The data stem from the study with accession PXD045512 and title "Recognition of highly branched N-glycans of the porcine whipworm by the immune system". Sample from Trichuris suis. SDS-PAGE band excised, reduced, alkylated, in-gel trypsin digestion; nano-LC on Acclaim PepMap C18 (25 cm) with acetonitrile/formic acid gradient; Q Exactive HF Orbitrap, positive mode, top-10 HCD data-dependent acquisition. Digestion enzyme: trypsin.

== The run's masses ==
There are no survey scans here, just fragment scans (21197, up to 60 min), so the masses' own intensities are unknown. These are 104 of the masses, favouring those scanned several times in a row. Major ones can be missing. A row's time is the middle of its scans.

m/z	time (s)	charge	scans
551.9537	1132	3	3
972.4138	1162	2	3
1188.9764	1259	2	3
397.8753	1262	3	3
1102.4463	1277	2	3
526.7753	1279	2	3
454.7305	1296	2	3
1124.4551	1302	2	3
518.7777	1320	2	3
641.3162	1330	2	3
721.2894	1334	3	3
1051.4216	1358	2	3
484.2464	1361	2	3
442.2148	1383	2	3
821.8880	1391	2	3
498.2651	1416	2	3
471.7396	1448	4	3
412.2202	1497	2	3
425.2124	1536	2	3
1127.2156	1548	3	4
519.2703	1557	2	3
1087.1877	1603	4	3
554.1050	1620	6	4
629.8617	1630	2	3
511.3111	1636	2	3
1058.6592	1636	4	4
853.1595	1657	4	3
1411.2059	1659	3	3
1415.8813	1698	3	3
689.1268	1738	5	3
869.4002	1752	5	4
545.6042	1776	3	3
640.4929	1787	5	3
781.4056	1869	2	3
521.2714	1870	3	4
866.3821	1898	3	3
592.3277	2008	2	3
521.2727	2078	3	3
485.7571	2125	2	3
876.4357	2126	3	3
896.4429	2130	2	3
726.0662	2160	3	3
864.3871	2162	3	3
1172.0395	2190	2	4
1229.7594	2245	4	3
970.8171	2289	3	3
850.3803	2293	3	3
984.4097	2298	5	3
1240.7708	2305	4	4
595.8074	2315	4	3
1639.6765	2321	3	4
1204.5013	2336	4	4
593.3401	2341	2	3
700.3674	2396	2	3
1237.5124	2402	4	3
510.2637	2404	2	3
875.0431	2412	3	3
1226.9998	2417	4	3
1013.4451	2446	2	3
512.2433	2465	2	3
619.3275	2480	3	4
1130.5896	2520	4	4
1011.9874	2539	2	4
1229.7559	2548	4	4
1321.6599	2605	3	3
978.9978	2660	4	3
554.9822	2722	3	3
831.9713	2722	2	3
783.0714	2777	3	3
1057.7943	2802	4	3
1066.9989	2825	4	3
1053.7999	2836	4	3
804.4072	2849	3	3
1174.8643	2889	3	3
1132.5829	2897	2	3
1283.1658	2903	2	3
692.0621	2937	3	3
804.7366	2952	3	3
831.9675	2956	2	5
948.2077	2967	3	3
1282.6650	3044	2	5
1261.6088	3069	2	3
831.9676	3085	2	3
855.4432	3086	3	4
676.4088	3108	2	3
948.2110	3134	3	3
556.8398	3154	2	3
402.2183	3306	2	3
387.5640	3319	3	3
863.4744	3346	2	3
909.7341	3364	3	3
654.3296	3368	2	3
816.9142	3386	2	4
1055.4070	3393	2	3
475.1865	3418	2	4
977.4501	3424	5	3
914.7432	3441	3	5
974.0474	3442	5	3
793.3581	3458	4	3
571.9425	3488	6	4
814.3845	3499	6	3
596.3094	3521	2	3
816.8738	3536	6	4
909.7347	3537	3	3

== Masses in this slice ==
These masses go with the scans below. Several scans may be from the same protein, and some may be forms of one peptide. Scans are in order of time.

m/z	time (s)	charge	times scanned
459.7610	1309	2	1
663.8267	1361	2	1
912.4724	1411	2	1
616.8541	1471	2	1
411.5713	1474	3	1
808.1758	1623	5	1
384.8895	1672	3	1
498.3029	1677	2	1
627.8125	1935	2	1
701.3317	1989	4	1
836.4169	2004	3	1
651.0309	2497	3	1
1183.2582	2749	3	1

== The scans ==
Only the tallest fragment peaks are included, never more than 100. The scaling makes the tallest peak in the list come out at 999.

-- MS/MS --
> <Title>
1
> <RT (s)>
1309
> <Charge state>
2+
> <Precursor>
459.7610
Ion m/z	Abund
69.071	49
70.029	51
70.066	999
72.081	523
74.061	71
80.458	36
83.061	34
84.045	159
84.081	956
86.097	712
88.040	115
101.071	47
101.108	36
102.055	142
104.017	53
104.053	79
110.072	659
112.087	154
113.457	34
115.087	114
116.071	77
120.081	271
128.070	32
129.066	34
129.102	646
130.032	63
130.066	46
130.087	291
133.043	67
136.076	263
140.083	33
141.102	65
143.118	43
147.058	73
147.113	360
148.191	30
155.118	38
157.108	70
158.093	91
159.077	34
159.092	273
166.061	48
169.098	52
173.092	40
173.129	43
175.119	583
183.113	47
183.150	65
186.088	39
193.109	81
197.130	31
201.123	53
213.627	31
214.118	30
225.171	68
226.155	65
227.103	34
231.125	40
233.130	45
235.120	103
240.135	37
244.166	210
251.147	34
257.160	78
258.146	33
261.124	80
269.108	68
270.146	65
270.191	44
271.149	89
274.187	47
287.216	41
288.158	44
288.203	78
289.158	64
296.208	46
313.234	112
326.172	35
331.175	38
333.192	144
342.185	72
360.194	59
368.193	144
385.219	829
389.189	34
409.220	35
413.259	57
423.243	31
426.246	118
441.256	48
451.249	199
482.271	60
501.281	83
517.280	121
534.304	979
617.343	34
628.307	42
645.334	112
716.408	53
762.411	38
Top candidate: RIDPYVR (confidence 0.99)
From: Galectin domain-containing protein (M513_04728, A0A085MAY9)
Fragment matches: y(1) at 175.119, y(2) at 274.187, y(4) at 534.304, y(6) at 762.411, b(2) at 270.191, b(3) at 385.219, b(4) at 482.271, b(5) at 645.334, y(1)-18 at 157.108, y(1)-17 at 158.093, y(2)-17 at 257.160, y(4)-17 at 517.280, b(3)-17 at 368.193, b(4)-17^2 at 233.130, b(5)-17 at 628.307, a(5) at 617.343, precursor-17^2 at 451.249, internal-PY at 261.124, internal-IDP at 326.172, imm. P at 70.066, imm. V at 72.081, imm. L/I at 86.097, imm. D at 88.040, imm. R-17 at 112.087, imm. Y at 136.076

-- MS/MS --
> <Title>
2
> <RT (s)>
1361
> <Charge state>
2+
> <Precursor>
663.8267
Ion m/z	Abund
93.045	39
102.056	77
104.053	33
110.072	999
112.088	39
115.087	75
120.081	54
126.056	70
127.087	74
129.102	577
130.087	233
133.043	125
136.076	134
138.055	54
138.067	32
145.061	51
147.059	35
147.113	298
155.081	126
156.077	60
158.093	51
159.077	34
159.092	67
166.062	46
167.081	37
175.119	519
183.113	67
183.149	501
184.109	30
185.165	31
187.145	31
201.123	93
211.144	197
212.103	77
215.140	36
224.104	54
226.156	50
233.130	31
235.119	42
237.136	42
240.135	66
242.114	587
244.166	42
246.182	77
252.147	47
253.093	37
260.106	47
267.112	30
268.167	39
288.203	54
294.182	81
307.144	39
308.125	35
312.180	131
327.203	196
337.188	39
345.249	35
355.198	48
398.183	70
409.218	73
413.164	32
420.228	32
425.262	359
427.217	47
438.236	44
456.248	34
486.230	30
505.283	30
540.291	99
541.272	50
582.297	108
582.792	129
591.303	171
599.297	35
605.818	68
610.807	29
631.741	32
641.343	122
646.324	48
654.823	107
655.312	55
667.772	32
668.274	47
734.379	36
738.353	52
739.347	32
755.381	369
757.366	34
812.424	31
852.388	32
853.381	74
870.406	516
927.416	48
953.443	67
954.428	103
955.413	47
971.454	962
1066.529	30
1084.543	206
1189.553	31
Top candidate: SGPLTDNTDLHR at M+1 (confidence 0.99)
From: Galectin domain-containing protein (M513_04728, A0A085MAY9)
Fragment matches: y(1) at 175.119, y(2) at 312.180, y(3) at 425.262, y(4) at 540.291, y(5) at 641.343, y(6) at 755.381, y(7) at 870.406, y(8) at 971.454, y(8)^2 at 486.230, y(9) at 1084.543, y(10)^2 at 591.303, b(2) at 145.061, b(3) at 242.114, b(4) at 355.198, b(5) at 456.248, y(1)-17 at 158.093, y(6)-17 at 738.353, y(7)-18 at 852.388, y(7)-17 at 853.381, y(8)-18 at 953.443, y(8)-17 at 954.428, y(9)-18 at 1066.529, y(10)-18^2 at 582.297, y(10)-17^2 at 582.792, y(11)-18^2 at 610.807, b(3)-18 at 224.104, b(4)-18 at 337.188, b(5)-18 at 438.236, a(4) at 327.203, precursor-17^2 at 654.823, internal-GP-28 at 127.087, internal-GP at 155.081, internal-PL-28 at 183.149, internal-LT-28 at 187.145, internal-PL at 211.144, internal-LT at 215.140, internal-GPL at 268.167, internal-PLTD at 427.217, imm. H at 110.072, imm. R-17 at 112.088

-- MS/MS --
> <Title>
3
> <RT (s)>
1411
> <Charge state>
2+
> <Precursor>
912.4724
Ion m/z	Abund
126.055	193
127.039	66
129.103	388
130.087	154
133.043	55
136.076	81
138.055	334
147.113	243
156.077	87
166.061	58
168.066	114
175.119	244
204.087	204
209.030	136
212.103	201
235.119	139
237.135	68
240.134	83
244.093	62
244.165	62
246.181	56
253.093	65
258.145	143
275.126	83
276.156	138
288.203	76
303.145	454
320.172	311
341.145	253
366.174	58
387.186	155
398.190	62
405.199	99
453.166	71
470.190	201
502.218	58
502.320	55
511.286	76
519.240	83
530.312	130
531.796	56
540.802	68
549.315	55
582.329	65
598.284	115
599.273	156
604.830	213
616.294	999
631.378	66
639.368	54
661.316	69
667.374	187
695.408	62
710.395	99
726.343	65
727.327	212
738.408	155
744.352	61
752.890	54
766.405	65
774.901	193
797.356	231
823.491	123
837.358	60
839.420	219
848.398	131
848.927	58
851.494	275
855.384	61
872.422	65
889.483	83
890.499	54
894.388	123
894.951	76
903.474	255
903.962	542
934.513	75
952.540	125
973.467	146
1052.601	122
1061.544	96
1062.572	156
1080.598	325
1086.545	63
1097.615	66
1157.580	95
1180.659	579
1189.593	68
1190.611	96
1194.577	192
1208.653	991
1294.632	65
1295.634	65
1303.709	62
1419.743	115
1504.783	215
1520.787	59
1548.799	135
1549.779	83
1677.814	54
Top candidate: YRPLHALTQQPNEEK (confidence 0.99)
From: Glucosidase II subunit alpha (M513_05009, A0A085MAI6)
Fragment matches: y(1) at 147.113, y(2) at 276.156, y(3) at 405.199, y(4) at 519.240, y(5) at 616.294, y(6) at 744.352, y(7) at 872.422, y(8) at 973.467, y(9) at 1086.545, y(10) at 1157.580, y(11) at 1294.632, y(13) at 1504.783, y(13)^2 at 752.890, b(2) at 320.172, b(4) at 530.312, b(5) at 667.374, b(6) at 738.408, b(7) at 851.494, b(8) at 952.540, b(9) at 1080.598, b(9)^2 at 540.802, b(10) at 1208.653, b(10)^2 at 604.830, b(12) at 1419.743, b(13) at 1548.799, b(13)^2 at 774.901, b(14) at 1677.814, b(14)^2 at 839.420, y(1)-18 at 129.103, y(1)-17 at 130.087, y(2)-18 at 258.145, y(3)-18 at 387.186, y(4)-17 at 502.218, y(5)-18 at 598.284, y(5)-17 at 599.273, y(6)-18 at 726.343, y(6)-17 at 727.327, y(7)-17 at 855.384, b(2)-17 at 303.145, b(8)-18 at 934.513, b(9)-18 at 1062.572, b(9)-18^2 at 531.796, a(7) at 823.491, a(9) at 1052.601, a(10) at 1180.659, precursor-18^2 at 903.474, precursor-17^2 at 903.962, internal-PN at 212.103, internal-NE at 244.093, internal-PNE at 341.145, internal-PNEE at 470.190, imm. Y at 136.076, y(11) 13C at 1295.634

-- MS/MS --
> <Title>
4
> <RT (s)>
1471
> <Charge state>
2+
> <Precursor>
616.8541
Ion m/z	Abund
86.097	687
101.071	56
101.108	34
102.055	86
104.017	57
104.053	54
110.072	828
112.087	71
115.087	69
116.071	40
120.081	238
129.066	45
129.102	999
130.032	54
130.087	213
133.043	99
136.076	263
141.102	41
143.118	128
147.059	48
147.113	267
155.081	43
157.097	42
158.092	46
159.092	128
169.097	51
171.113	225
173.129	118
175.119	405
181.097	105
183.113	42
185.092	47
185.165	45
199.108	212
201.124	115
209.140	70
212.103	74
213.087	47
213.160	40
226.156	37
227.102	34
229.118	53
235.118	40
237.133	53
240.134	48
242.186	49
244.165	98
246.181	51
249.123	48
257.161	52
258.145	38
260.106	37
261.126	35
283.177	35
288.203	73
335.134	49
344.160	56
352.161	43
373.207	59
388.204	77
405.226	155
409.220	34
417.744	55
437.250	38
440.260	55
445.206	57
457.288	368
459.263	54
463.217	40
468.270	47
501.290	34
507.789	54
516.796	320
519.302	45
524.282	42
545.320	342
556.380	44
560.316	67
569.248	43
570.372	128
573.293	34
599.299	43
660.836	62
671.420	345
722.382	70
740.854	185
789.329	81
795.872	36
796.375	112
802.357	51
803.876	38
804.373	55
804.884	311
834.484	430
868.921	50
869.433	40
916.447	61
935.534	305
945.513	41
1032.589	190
Top candidate: ISPTYTLPGKR (confidence 0.99)
From: Galectin domain-containing protein (M513_04728, A0A085MAY9)
Fragment matches: y(1) at 175.119, y(4) at 457.288, y(5) at 570.372, y(6) at 671.420, y(7) at 834.484, y(7)^2 at 417.744, y(8) at 935.534, y(8)^2 at 468.270, y(9) at 1032.589, y(9)^2 at 516.796, y(10)^2 at 560.316, b(2) at 201.124, y(1)-17 at 158.092, y(4)-17 at 440.260, y(8)-18^2 at 459.263, y(9)-18^2 at 507.789, b(2)-18 at 183.113, a(2) at 173.129, internal-PGK at 283.177, internal-PTYT at 463.217, imm. L/I at 86.097, imm. K at 101.108, imm. R-17 at 112.087, imm. Y at 136.076

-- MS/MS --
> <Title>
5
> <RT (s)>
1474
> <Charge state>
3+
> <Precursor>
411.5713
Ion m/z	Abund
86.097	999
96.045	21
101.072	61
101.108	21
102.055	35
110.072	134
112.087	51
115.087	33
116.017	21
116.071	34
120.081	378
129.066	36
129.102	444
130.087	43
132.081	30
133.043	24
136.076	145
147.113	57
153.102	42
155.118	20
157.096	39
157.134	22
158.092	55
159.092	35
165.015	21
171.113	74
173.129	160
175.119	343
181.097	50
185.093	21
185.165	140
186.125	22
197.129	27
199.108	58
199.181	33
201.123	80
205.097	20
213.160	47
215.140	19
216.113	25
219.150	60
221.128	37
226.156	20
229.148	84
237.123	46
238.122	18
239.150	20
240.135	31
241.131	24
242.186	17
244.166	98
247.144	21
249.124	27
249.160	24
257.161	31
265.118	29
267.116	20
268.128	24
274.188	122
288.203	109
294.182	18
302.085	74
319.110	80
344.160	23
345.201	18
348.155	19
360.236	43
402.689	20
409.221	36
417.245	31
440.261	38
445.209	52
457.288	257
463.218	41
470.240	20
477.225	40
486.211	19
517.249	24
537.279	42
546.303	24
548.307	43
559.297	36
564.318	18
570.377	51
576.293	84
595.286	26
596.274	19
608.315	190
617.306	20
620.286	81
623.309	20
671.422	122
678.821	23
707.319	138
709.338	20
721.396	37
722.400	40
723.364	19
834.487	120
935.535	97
The same neutral mass as scan 4, at another charge and at about the same time. The peaks in common include scan 4's b(2), y(1), y(4), y(5), y(6), y(7) and y(8).
Top candidate: ISPTYTLPGKR (confidence 0.99)
From: Galectin domain-containing protein (M513_04728, A0A085MAY9)
Fragment matches: y(1) at 175.119, y(3) at 360.236, y(4) at 457.288, y(4)^2 at 229.148, y(5) at 570.377, y(6) at 671.422, y(7) at 834.487, y(8) at 935.535, b(2) at 201.123, y(1)-17 at 158.092, y(4)-17 at 440.261, a(2) at 173.129, internal-PTYT at 463.218, imm. L/I at 86.097, imm. K at 101.108, imm. R-17 at 112.087, imm. Y at 136.076

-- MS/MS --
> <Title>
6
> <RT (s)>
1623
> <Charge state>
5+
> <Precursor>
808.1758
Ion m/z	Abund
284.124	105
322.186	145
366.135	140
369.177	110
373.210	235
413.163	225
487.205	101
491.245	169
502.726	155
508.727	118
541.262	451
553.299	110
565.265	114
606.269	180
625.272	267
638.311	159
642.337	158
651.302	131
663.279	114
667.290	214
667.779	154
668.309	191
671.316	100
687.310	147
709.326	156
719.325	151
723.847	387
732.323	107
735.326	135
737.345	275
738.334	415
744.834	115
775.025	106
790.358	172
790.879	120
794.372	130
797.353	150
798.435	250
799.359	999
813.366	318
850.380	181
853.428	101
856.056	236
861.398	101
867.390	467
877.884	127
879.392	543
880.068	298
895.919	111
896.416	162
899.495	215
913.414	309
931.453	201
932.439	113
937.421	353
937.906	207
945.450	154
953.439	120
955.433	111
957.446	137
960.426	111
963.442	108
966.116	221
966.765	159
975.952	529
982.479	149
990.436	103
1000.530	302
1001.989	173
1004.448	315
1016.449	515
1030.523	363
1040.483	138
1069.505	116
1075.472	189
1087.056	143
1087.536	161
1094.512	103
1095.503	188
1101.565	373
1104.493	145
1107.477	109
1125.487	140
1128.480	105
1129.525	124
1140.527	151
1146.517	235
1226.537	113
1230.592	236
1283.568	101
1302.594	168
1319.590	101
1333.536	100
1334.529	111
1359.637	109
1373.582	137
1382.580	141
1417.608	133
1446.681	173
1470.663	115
Top candidate: GKPTGPTVDESASATAENDEKPVEHADGVAAHEATEFDR at M+1 (confidence 0.85) or GKPTGPTVDESASATAEN[Deamidated]DEKPVEHADGVAAHEATEFDR (confidence 0.05)
From: Glucosidase II subunit alpha (M513_05009, A0A085MAI6)
Fragment matches (first sequence): y(6) at 738.334, y(7) at 867.390, y(8) at 1004.448, y(8)^2 at 502.726, y(9) at 1075.472, y(10) at 1146.517, y(12) at 1302.594, y(13) at 1417.608, y(13)^2 at 709.326, y(14)^2 at 744.834, y(15)^2 at 813.366, y(16)^2 at 877.884, y(18)^2 at 975.952, y(21)^3 at 775.025, y(23)^2 at 1283.568, y(23)^3 at 856.056, y(25)^3 at 913.414, y(27)^3 at 966.116, b(9) at 853.428, b(10) at 982.479, b(11) at 1069.505, y(14)-18 at 1470.663, y(20)-18^2 at 1095.503, internal-PTGPTV at 553.299

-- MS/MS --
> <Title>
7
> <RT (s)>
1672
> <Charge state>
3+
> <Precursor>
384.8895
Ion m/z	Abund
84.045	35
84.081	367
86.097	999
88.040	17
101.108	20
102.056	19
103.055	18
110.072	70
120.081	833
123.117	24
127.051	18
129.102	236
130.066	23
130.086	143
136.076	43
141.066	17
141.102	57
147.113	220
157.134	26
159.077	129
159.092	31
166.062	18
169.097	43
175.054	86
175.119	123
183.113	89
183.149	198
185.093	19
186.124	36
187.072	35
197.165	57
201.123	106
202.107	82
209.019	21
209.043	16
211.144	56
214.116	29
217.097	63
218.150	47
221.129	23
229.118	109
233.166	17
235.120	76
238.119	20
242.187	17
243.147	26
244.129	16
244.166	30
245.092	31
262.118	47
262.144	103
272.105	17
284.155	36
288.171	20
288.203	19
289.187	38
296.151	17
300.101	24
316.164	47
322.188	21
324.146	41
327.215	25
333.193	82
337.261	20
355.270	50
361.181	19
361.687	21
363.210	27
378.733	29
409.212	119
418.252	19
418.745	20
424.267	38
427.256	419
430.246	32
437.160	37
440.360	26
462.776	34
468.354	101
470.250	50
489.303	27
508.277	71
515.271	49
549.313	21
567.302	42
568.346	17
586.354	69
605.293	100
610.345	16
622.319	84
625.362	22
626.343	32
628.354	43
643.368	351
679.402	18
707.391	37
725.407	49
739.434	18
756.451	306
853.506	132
Top candidate: LDAPLGRPWK (confidence 0.99)
From: Galectin domain-containing protein (M513_04728, A0A085MAY9)
Fragment matches: y(1) at 147.113, y(2) at 333.193, y(3) at 430.246, y(5) at 643.368, y(5)^2 at 322.188, y(6) at 756.451, y(6)^2 at 378.733, y(7) at 853.506, y(7)^2 at 427.256, y(8)^2 at 462.776, b(2) at 229.118, y(1)-18 at 129.102, y(1)-17 at 130.086, y(2)-17 at 316.164, y(5)-17 at 626.343, y(7)-17^2 at 418.745, a(2) at 201.123, internal-AP-28 at 141.102, internal-DA-28 at 159.077, internal-AP at 169.097, internal-PL-28 at 183.149, internal-DA at 187.072, internal-PL at 211.144, internal-LGR at 327.215, internal-PLGR at 424.267, imm. K-17 at 84.081, imm. L/I at 86.097, imm. D at 88.040, imm. K at 101.108, imm. W at 159.092

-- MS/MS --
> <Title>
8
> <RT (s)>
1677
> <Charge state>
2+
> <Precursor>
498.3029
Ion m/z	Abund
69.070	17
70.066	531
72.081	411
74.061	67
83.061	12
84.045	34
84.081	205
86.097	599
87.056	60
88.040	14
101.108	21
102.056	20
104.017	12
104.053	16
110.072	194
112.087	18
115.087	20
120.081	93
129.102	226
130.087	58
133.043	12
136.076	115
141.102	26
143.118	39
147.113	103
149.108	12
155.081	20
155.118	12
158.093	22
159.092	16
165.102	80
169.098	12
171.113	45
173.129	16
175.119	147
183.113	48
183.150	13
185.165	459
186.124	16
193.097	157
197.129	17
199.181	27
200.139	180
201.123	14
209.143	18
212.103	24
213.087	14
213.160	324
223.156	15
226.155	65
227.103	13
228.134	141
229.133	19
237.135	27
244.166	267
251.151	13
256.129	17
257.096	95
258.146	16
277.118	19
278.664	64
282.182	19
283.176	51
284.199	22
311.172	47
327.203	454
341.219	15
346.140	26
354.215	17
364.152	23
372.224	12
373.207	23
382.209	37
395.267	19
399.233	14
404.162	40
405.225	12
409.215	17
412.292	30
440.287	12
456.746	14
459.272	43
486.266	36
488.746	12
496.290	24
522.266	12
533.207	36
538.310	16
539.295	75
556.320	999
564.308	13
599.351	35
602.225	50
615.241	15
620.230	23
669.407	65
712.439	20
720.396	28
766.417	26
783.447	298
Top candidate: VINIPGGVAR (confidence 0.99)
From: Glucosidase II subunit alpha (M513_05009, A0A085MAI6)
Fragment matches: y(1) at 175.119, y(5) at 459.272, y(6) at 556.320, y(6)^2 at 278.664, y(7) at 669.407, y(8) at 783.447, b(2) at 213.160, b(3) at 327.203, b(4) at 440.287, y(1)-17 at 158.093, y(2)-17 at 229.133, y(6)-17 at 539.295, y(8)-17 at 766.417, a(2) at 185.165, a(4) at 412.292, internal-VA-28 at 143.118, internal-PG at 155.081, internal-VA at 171.113, internal-IN-28 at 200.139, internal-PGG at 212.103, internal-IN at 228.134, internal-PGGV at 311.172, internal-INI at 341.219, internal-NIPG at 382.209, imm. P at 70.066, imm. V at 72.081, imm. L/I at 86.097, imm. N at 87.056, imm. R-17 at 112.087

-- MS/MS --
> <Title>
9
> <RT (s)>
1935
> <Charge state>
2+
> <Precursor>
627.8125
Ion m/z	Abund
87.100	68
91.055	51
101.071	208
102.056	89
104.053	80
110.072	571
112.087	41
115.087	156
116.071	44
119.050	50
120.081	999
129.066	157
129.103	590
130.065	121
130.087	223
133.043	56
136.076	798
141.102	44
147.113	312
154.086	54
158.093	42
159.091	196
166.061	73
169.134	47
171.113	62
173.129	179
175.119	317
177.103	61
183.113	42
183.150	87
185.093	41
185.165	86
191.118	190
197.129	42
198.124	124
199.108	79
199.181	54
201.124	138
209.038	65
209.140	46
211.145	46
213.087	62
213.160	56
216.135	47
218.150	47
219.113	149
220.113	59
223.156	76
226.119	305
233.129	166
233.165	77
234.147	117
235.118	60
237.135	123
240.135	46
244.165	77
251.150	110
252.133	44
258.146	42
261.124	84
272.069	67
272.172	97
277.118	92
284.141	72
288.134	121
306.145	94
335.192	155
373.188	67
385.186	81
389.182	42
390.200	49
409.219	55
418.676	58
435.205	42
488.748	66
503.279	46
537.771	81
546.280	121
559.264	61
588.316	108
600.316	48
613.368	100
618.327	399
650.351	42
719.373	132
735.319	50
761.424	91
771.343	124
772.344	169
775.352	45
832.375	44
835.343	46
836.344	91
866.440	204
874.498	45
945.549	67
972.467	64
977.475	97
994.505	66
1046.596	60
Top candidate: YPQFTPWTSK (confidence 0.99)
From: Galectin domain-containing protein (M513_04728, A0A085MAY9)
Fragment matches: y(1) at 147.113, y(2) at 234.147, y(3) at 335.192, y(5) at 618.327, y(6) at 719.373, y(7) at 866.440, y(8) at 994.505, y(9)^2 at 546.280, b(2) at 261.124, b(3) at 389.182, y(1)-18 at 129.103, y(1)-17 at 130.087, y(2)-18 at 216.135, y(5)-18 at 600.316, y(8)-17 at 977.475, y(8)-18^2 at 488.748, y(9)-17^2 at 537.771, a(2) at 233.129, internal-PQF at 373.188, internal-TPW at 385.186, imm. Q at 101.071, imm. F at 120.081, imm. Y at 136.076, imm. W at 159.091

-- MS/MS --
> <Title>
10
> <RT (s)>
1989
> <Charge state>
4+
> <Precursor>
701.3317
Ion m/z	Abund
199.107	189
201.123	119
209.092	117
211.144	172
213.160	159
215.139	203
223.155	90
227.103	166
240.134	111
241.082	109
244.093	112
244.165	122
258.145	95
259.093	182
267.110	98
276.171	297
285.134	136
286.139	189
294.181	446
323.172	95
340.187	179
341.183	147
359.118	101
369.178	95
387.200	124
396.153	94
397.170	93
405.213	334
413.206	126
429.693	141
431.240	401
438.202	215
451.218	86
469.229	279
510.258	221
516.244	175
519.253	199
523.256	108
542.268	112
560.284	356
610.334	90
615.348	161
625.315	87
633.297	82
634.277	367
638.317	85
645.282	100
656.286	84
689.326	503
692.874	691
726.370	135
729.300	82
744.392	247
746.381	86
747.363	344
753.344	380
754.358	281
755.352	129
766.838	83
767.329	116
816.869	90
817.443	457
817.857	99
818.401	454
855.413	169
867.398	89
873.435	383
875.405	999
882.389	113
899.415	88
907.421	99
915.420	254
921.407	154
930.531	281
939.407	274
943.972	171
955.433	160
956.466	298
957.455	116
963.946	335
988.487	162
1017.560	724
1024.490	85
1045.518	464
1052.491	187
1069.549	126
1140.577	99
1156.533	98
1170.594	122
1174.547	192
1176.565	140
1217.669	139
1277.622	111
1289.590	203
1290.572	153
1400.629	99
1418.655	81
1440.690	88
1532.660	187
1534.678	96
Top candidate: FKEPIEEPPTVDQDEGLWEEHFK at M+3 (confidence 0.98)
From: Glucosidase II subunit alpha (M513_05009, A0A085MAI6)
Fragment matches: y(2) at 294.181, y(3) at 431.240, y(4) at 560.284, y(5) at 689.326, y(6) at 875.405, y(6)^2 at 438.202, y(7) at 988.487, y(8) at 1045.518, y(8)^2 at 523.256, y(9) at 1174.547, y(10) at 1289.590, y(12) at 1532.660, y(12)^2 at 766.838, y(15)^2 at 915.420, y(16)^2 at 963.946, b(2) at 276.171, b(3) at 405.213, b(5) at 615.348, b(6) at 744.392, b(7) at 873.435, y(4)-18 at 542.268, y(6)-17^2 at 429.693, y(9)-18 at 1156.533, y(11)-17 at 1400.629, y(16)-17^2 at 955.433, b(3)-18 at 387.200, b(7)-18 at 855.413, b(13)-17^2 at 747.363, internal-PT at 199.107, internal-TV at 201.123, internal-EP-18 at 209.092, internal-PI at 211.144, internal-EP at 227.103, internal-KE-18 at 240.134, internal-EE-18 at 241.082, internal-DQ at 244.093, internal-KE at 258.145, internal-EE at 259.093, internal-EH at 267.110, internal-HF at 285.134, internal-EPI at 340.187, internal-DQD at 359.118, internal-EEH at 396.153, internal-PTVD at 413.206, internal-EPIE at 469.229, internal-PPTVD at 510.258, internal-PPTVDQ at 638.317, internal-PTVDQD at 656.286

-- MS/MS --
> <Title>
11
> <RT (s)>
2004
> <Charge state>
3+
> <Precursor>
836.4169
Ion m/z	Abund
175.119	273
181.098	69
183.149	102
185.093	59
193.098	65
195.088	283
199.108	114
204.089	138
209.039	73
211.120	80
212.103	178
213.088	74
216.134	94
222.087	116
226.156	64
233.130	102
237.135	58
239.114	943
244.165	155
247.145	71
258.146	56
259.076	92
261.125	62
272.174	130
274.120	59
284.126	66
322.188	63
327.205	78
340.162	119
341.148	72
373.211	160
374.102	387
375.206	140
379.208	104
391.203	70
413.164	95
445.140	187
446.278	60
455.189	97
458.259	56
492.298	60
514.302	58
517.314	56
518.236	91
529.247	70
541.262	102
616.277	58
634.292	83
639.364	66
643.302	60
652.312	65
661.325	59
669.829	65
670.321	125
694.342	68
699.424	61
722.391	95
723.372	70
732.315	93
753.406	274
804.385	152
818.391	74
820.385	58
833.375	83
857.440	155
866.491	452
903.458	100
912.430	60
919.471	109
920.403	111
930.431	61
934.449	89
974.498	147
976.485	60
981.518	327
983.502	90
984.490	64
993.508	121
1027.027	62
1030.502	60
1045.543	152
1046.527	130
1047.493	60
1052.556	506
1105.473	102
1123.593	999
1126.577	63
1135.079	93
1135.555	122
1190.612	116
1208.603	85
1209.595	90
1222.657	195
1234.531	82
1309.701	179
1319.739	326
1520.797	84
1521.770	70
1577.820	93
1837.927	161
Top candidate: THTDSKPYGPNSVAADINFIGFR (confidence 0.99)
From: Glucosidase II subunit alpha (M513_05009, A0A085MAI6)
Fragment matches: y(1) at 175.119, y(2) at 322.188, y(3) at 379.208, y(4) at 492.298, y(5) at 639.364, y(6) at 753.406, y(7) at 866.491, y(8) at 981.518, y(9) at 1052.556, y(10) at 1123.593, y(11) at 1222.657, y(12) at 1309.701, y(14) at 1520.797, y(15) at 1577.820, y(17) at 1837.927, y(17)^2 at 919.471, y(18)^2 at 983.502, y(19)^2 at 1027.027, y(21)^2 at 1135.079, b(2) at 239.114, b(3) at 340.162, b(4) at 455.189, b(6) at 670.321, b(8) at 930.431, b(12)^2 at 643.302, y(18)-18^2 at 974.498, b(6)-18 at 652.312, b(8)-18 at 912.430, b(12)-18^2 at 634.292, a(2) at 211.120, internal-PN at 212.103, internal-SK at 216.134, internal-KP at 226.156, internal-PY-28 at 233.130, internal-SVA at 258.146, internal-PY at 261.125, internal-INF at 375.206, internal-PYGPNS at 616.277

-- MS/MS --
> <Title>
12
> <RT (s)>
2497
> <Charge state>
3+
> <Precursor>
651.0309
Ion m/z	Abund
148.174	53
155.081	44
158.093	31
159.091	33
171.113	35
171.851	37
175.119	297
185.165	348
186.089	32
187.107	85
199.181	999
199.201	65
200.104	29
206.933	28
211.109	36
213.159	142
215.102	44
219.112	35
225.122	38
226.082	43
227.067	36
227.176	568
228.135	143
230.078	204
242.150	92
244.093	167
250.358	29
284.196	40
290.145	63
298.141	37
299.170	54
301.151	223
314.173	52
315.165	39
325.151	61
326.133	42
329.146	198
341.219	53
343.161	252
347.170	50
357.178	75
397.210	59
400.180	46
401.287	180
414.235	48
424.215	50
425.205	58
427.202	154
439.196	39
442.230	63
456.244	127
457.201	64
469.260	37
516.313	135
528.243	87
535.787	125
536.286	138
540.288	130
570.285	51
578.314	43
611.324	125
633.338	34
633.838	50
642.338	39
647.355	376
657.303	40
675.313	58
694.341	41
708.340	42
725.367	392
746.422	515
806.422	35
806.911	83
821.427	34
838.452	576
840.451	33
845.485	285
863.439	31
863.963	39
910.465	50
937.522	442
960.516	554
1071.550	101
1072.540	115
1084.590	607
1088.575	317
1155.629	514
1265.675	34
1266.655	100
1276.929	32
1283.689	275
Top candidate: ILIGGDVQAFVINALHDR (confidence 0.99)
From: Galectin domain-containing protein (M513_04728, A0A085MAY9)
Fragment matches: y(1) at 175.119, y(2) at 290.145, y(3) at 427.202, y(4) at 540.288, y(5) at 611.324, y(6) at 725.367, y(7) at 838.452, y(8) at 937.522, y(8)^2 at 469.260, y(9) at 1084.590, y(10) at 1155.629, y(10)^2 at 578.314, y(11) at 1283.689, y(11)^2 at 642.338, y(15)^2 at 806.422, b(2) at 227.176, y(1)-17 at 158.093, y(6)-17 at 708.340, y(7)-17 at 821.427, y(11)-18 at 1265.675, y(11)-17 at 1266.655, y(11)-18^2 at 633.338, y(11)-17^2 at 633.838, a(2) at 199.181, internal-IG at 171.113, internal-VI-28 at 185.165, internal-NA at 186.089, internal-DV-28 at 187.107, internal-QA at 200.104, internal-VI at 213.159, internal-DV at 215.102, internal-AF at 219.112, internal-VQ at 228.135, internal-GGD at 230.078, internal-LIG at 284.196, internal-VQA at 299.170, internal-GGDV at 329.146, internal-LIGG at 341.219, internal-DVQ at 343.161, internal-QAF at 347.170, internal-GDVQ at 400.180

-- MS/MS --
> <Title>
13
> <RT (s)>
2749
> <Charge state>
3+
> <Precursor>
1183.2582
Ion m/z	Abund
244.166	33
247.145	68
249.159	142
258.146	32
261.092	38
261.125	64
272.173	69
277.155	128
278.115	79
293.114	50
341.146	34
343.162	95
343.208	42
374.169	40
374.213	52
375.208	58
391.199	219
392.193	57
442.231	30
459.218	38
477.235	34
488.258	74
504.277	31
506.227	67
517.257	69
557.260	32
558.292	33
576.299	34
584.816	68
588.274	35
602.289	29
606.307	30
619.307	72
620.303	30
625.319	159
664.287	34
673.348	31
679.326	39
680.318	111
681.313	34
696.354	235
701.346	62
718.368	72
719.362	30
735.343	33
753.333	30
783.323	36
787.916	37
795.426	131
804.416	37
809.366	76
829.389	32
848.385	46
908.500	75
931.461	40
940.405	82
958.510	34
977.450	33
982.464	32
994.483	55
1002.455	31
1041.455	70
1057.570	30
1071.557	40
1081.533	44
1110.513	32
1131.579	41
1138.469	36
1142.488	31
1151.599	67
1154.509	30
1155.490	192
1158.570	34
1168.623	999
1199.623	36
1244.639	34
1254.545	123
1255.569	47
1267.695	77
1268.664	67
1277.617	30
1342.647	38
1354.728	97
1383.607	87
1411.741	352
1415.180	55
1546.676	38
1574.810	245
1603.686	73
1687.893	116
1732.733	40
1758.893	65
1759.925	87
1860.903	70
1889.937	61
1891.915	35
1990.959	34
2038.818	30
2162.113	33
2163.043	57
Top candidate: LYNLDVFEYEVGNTMALYGSVPYIVAHNAQR at M+1 (confidence 0.95) or LYNLDVFEYEVGN[Deamidated]TMALYGSVPYIVAHNAQR (confidence 0.05)
From: Glucosidase II subunit alpha (M513_05009, A0A085MAI6)
Fragment matches (first sequence): y(3) at 374.213, y(4) at 488.258, y(5) at 625.319, y(6) at 696.354, y(7) at 795.426, y(8) at 908.500, y(9) at 1071.557, y(10) at 1168.623, y(10)^2 at 584.816, y(11) at 1267.695, y(12) at 1354.728, y(13) at 1411.741, y(14) at 1574.810, y(14)^2 at 787.916, y(15) at 1687.893, y(16) at 1758.893, y(17) at 1889.937, y(20) at 2162.113, y(20)^2 at 1081.533, y(25)^2 at 1415.180, b(2) at 277.155, b(3) at 391.199, b(4) at 504.277, b(5) at 619.307, b(6) at 718.368, b(8) at 994.483, y(6)-17 at 679.326, y(10)-17 at 1151.599, y(10)-17^2 at 576.299, b(3)-17 at 374.169, b(5)-17 at 602.289, b(6)-17 at 701.346, b(8)-17 at 977.450, a(2) at 249.159, internal-VF at 247.145, internal-PY at 261.125, internal-YN at 278.115, internal-EY at 293.114, internal-NLD at 343.162, internal-NLDV at 442.231, internal-YNLD at 506.227

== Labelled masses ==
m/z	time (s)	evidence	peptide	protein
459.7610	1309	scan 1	RIDPYVR	Galectin domain-containing protein (A0A085MAY9)
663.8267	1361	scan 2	SGPLTDNTDLHR at M+1	Galectin domain-containing protein (A0A085MAY9)
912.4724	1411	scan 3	YRPLHALTQQPNEEK	Glucosidase II subunit alpha (A0A085MAI6)
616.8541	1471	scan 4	ISPTYTLPGKR	Galectin domain-containing protein (A0A085MAY9)
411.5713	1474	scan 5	ISPTYTLPGKR	Galectin domain-containing protein (A0A085MAY9)
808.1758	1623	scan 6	GKPTGPTVDESASATAENDEKPVEHADGVAAHEATEFDR at M+1	Glucosidase II subunit alpha (A0A085MAI6)
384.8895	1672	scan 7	LDAPLGRPWK	Galectin domain-containing protein (A0A085MAY9)
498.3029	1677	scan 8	VINIPGGVAR	Glucosidase II subunit alpha (A0A085MAI6)
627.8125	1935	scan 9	YPQFTPWTSK	Galectin domain-containing protein (A0A085MAY9)
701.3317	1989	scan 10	FKEPIEEPPTVDQDEGLWEEHFK at M+3	Glucosidase II subunit alpha (A0A085MAI6)
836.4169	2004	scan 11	THTDSKPYGPNSVAADINFIGFR	Glucosidase II subunit alpha (A0A085MAI6)
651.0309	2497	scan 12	ILIGGDVQAFVINALHDR	Galectin domain-containing protein (A0A085MAY9)
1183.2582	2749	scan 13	LYNLDVFEYEVGNTMALYGSVPYIVAHNAQR at M+1	Glucosidase II subunit alpha (A0A085MAI6)

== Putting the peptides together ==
- Scans 1, 2, 4, 5, 7, 9 and 12: 6 peptides of Galectin domain-containing protein (M513_04728, A0A085MAY9). These scans cover residues 1131-1141, 1145-1162, 1180-1186, 1441-1462 and 1499-1508 of its 4059 residues.
- Scans 3, 6, 8, 10, 11 and 13: 6 peptides of Glucosidase II subunit alpha (M513_05009, A0A085MAI6). These scans cover residues 133-142, 155-169, 227-265, 278-323 and 348-378 of its 1022 residues.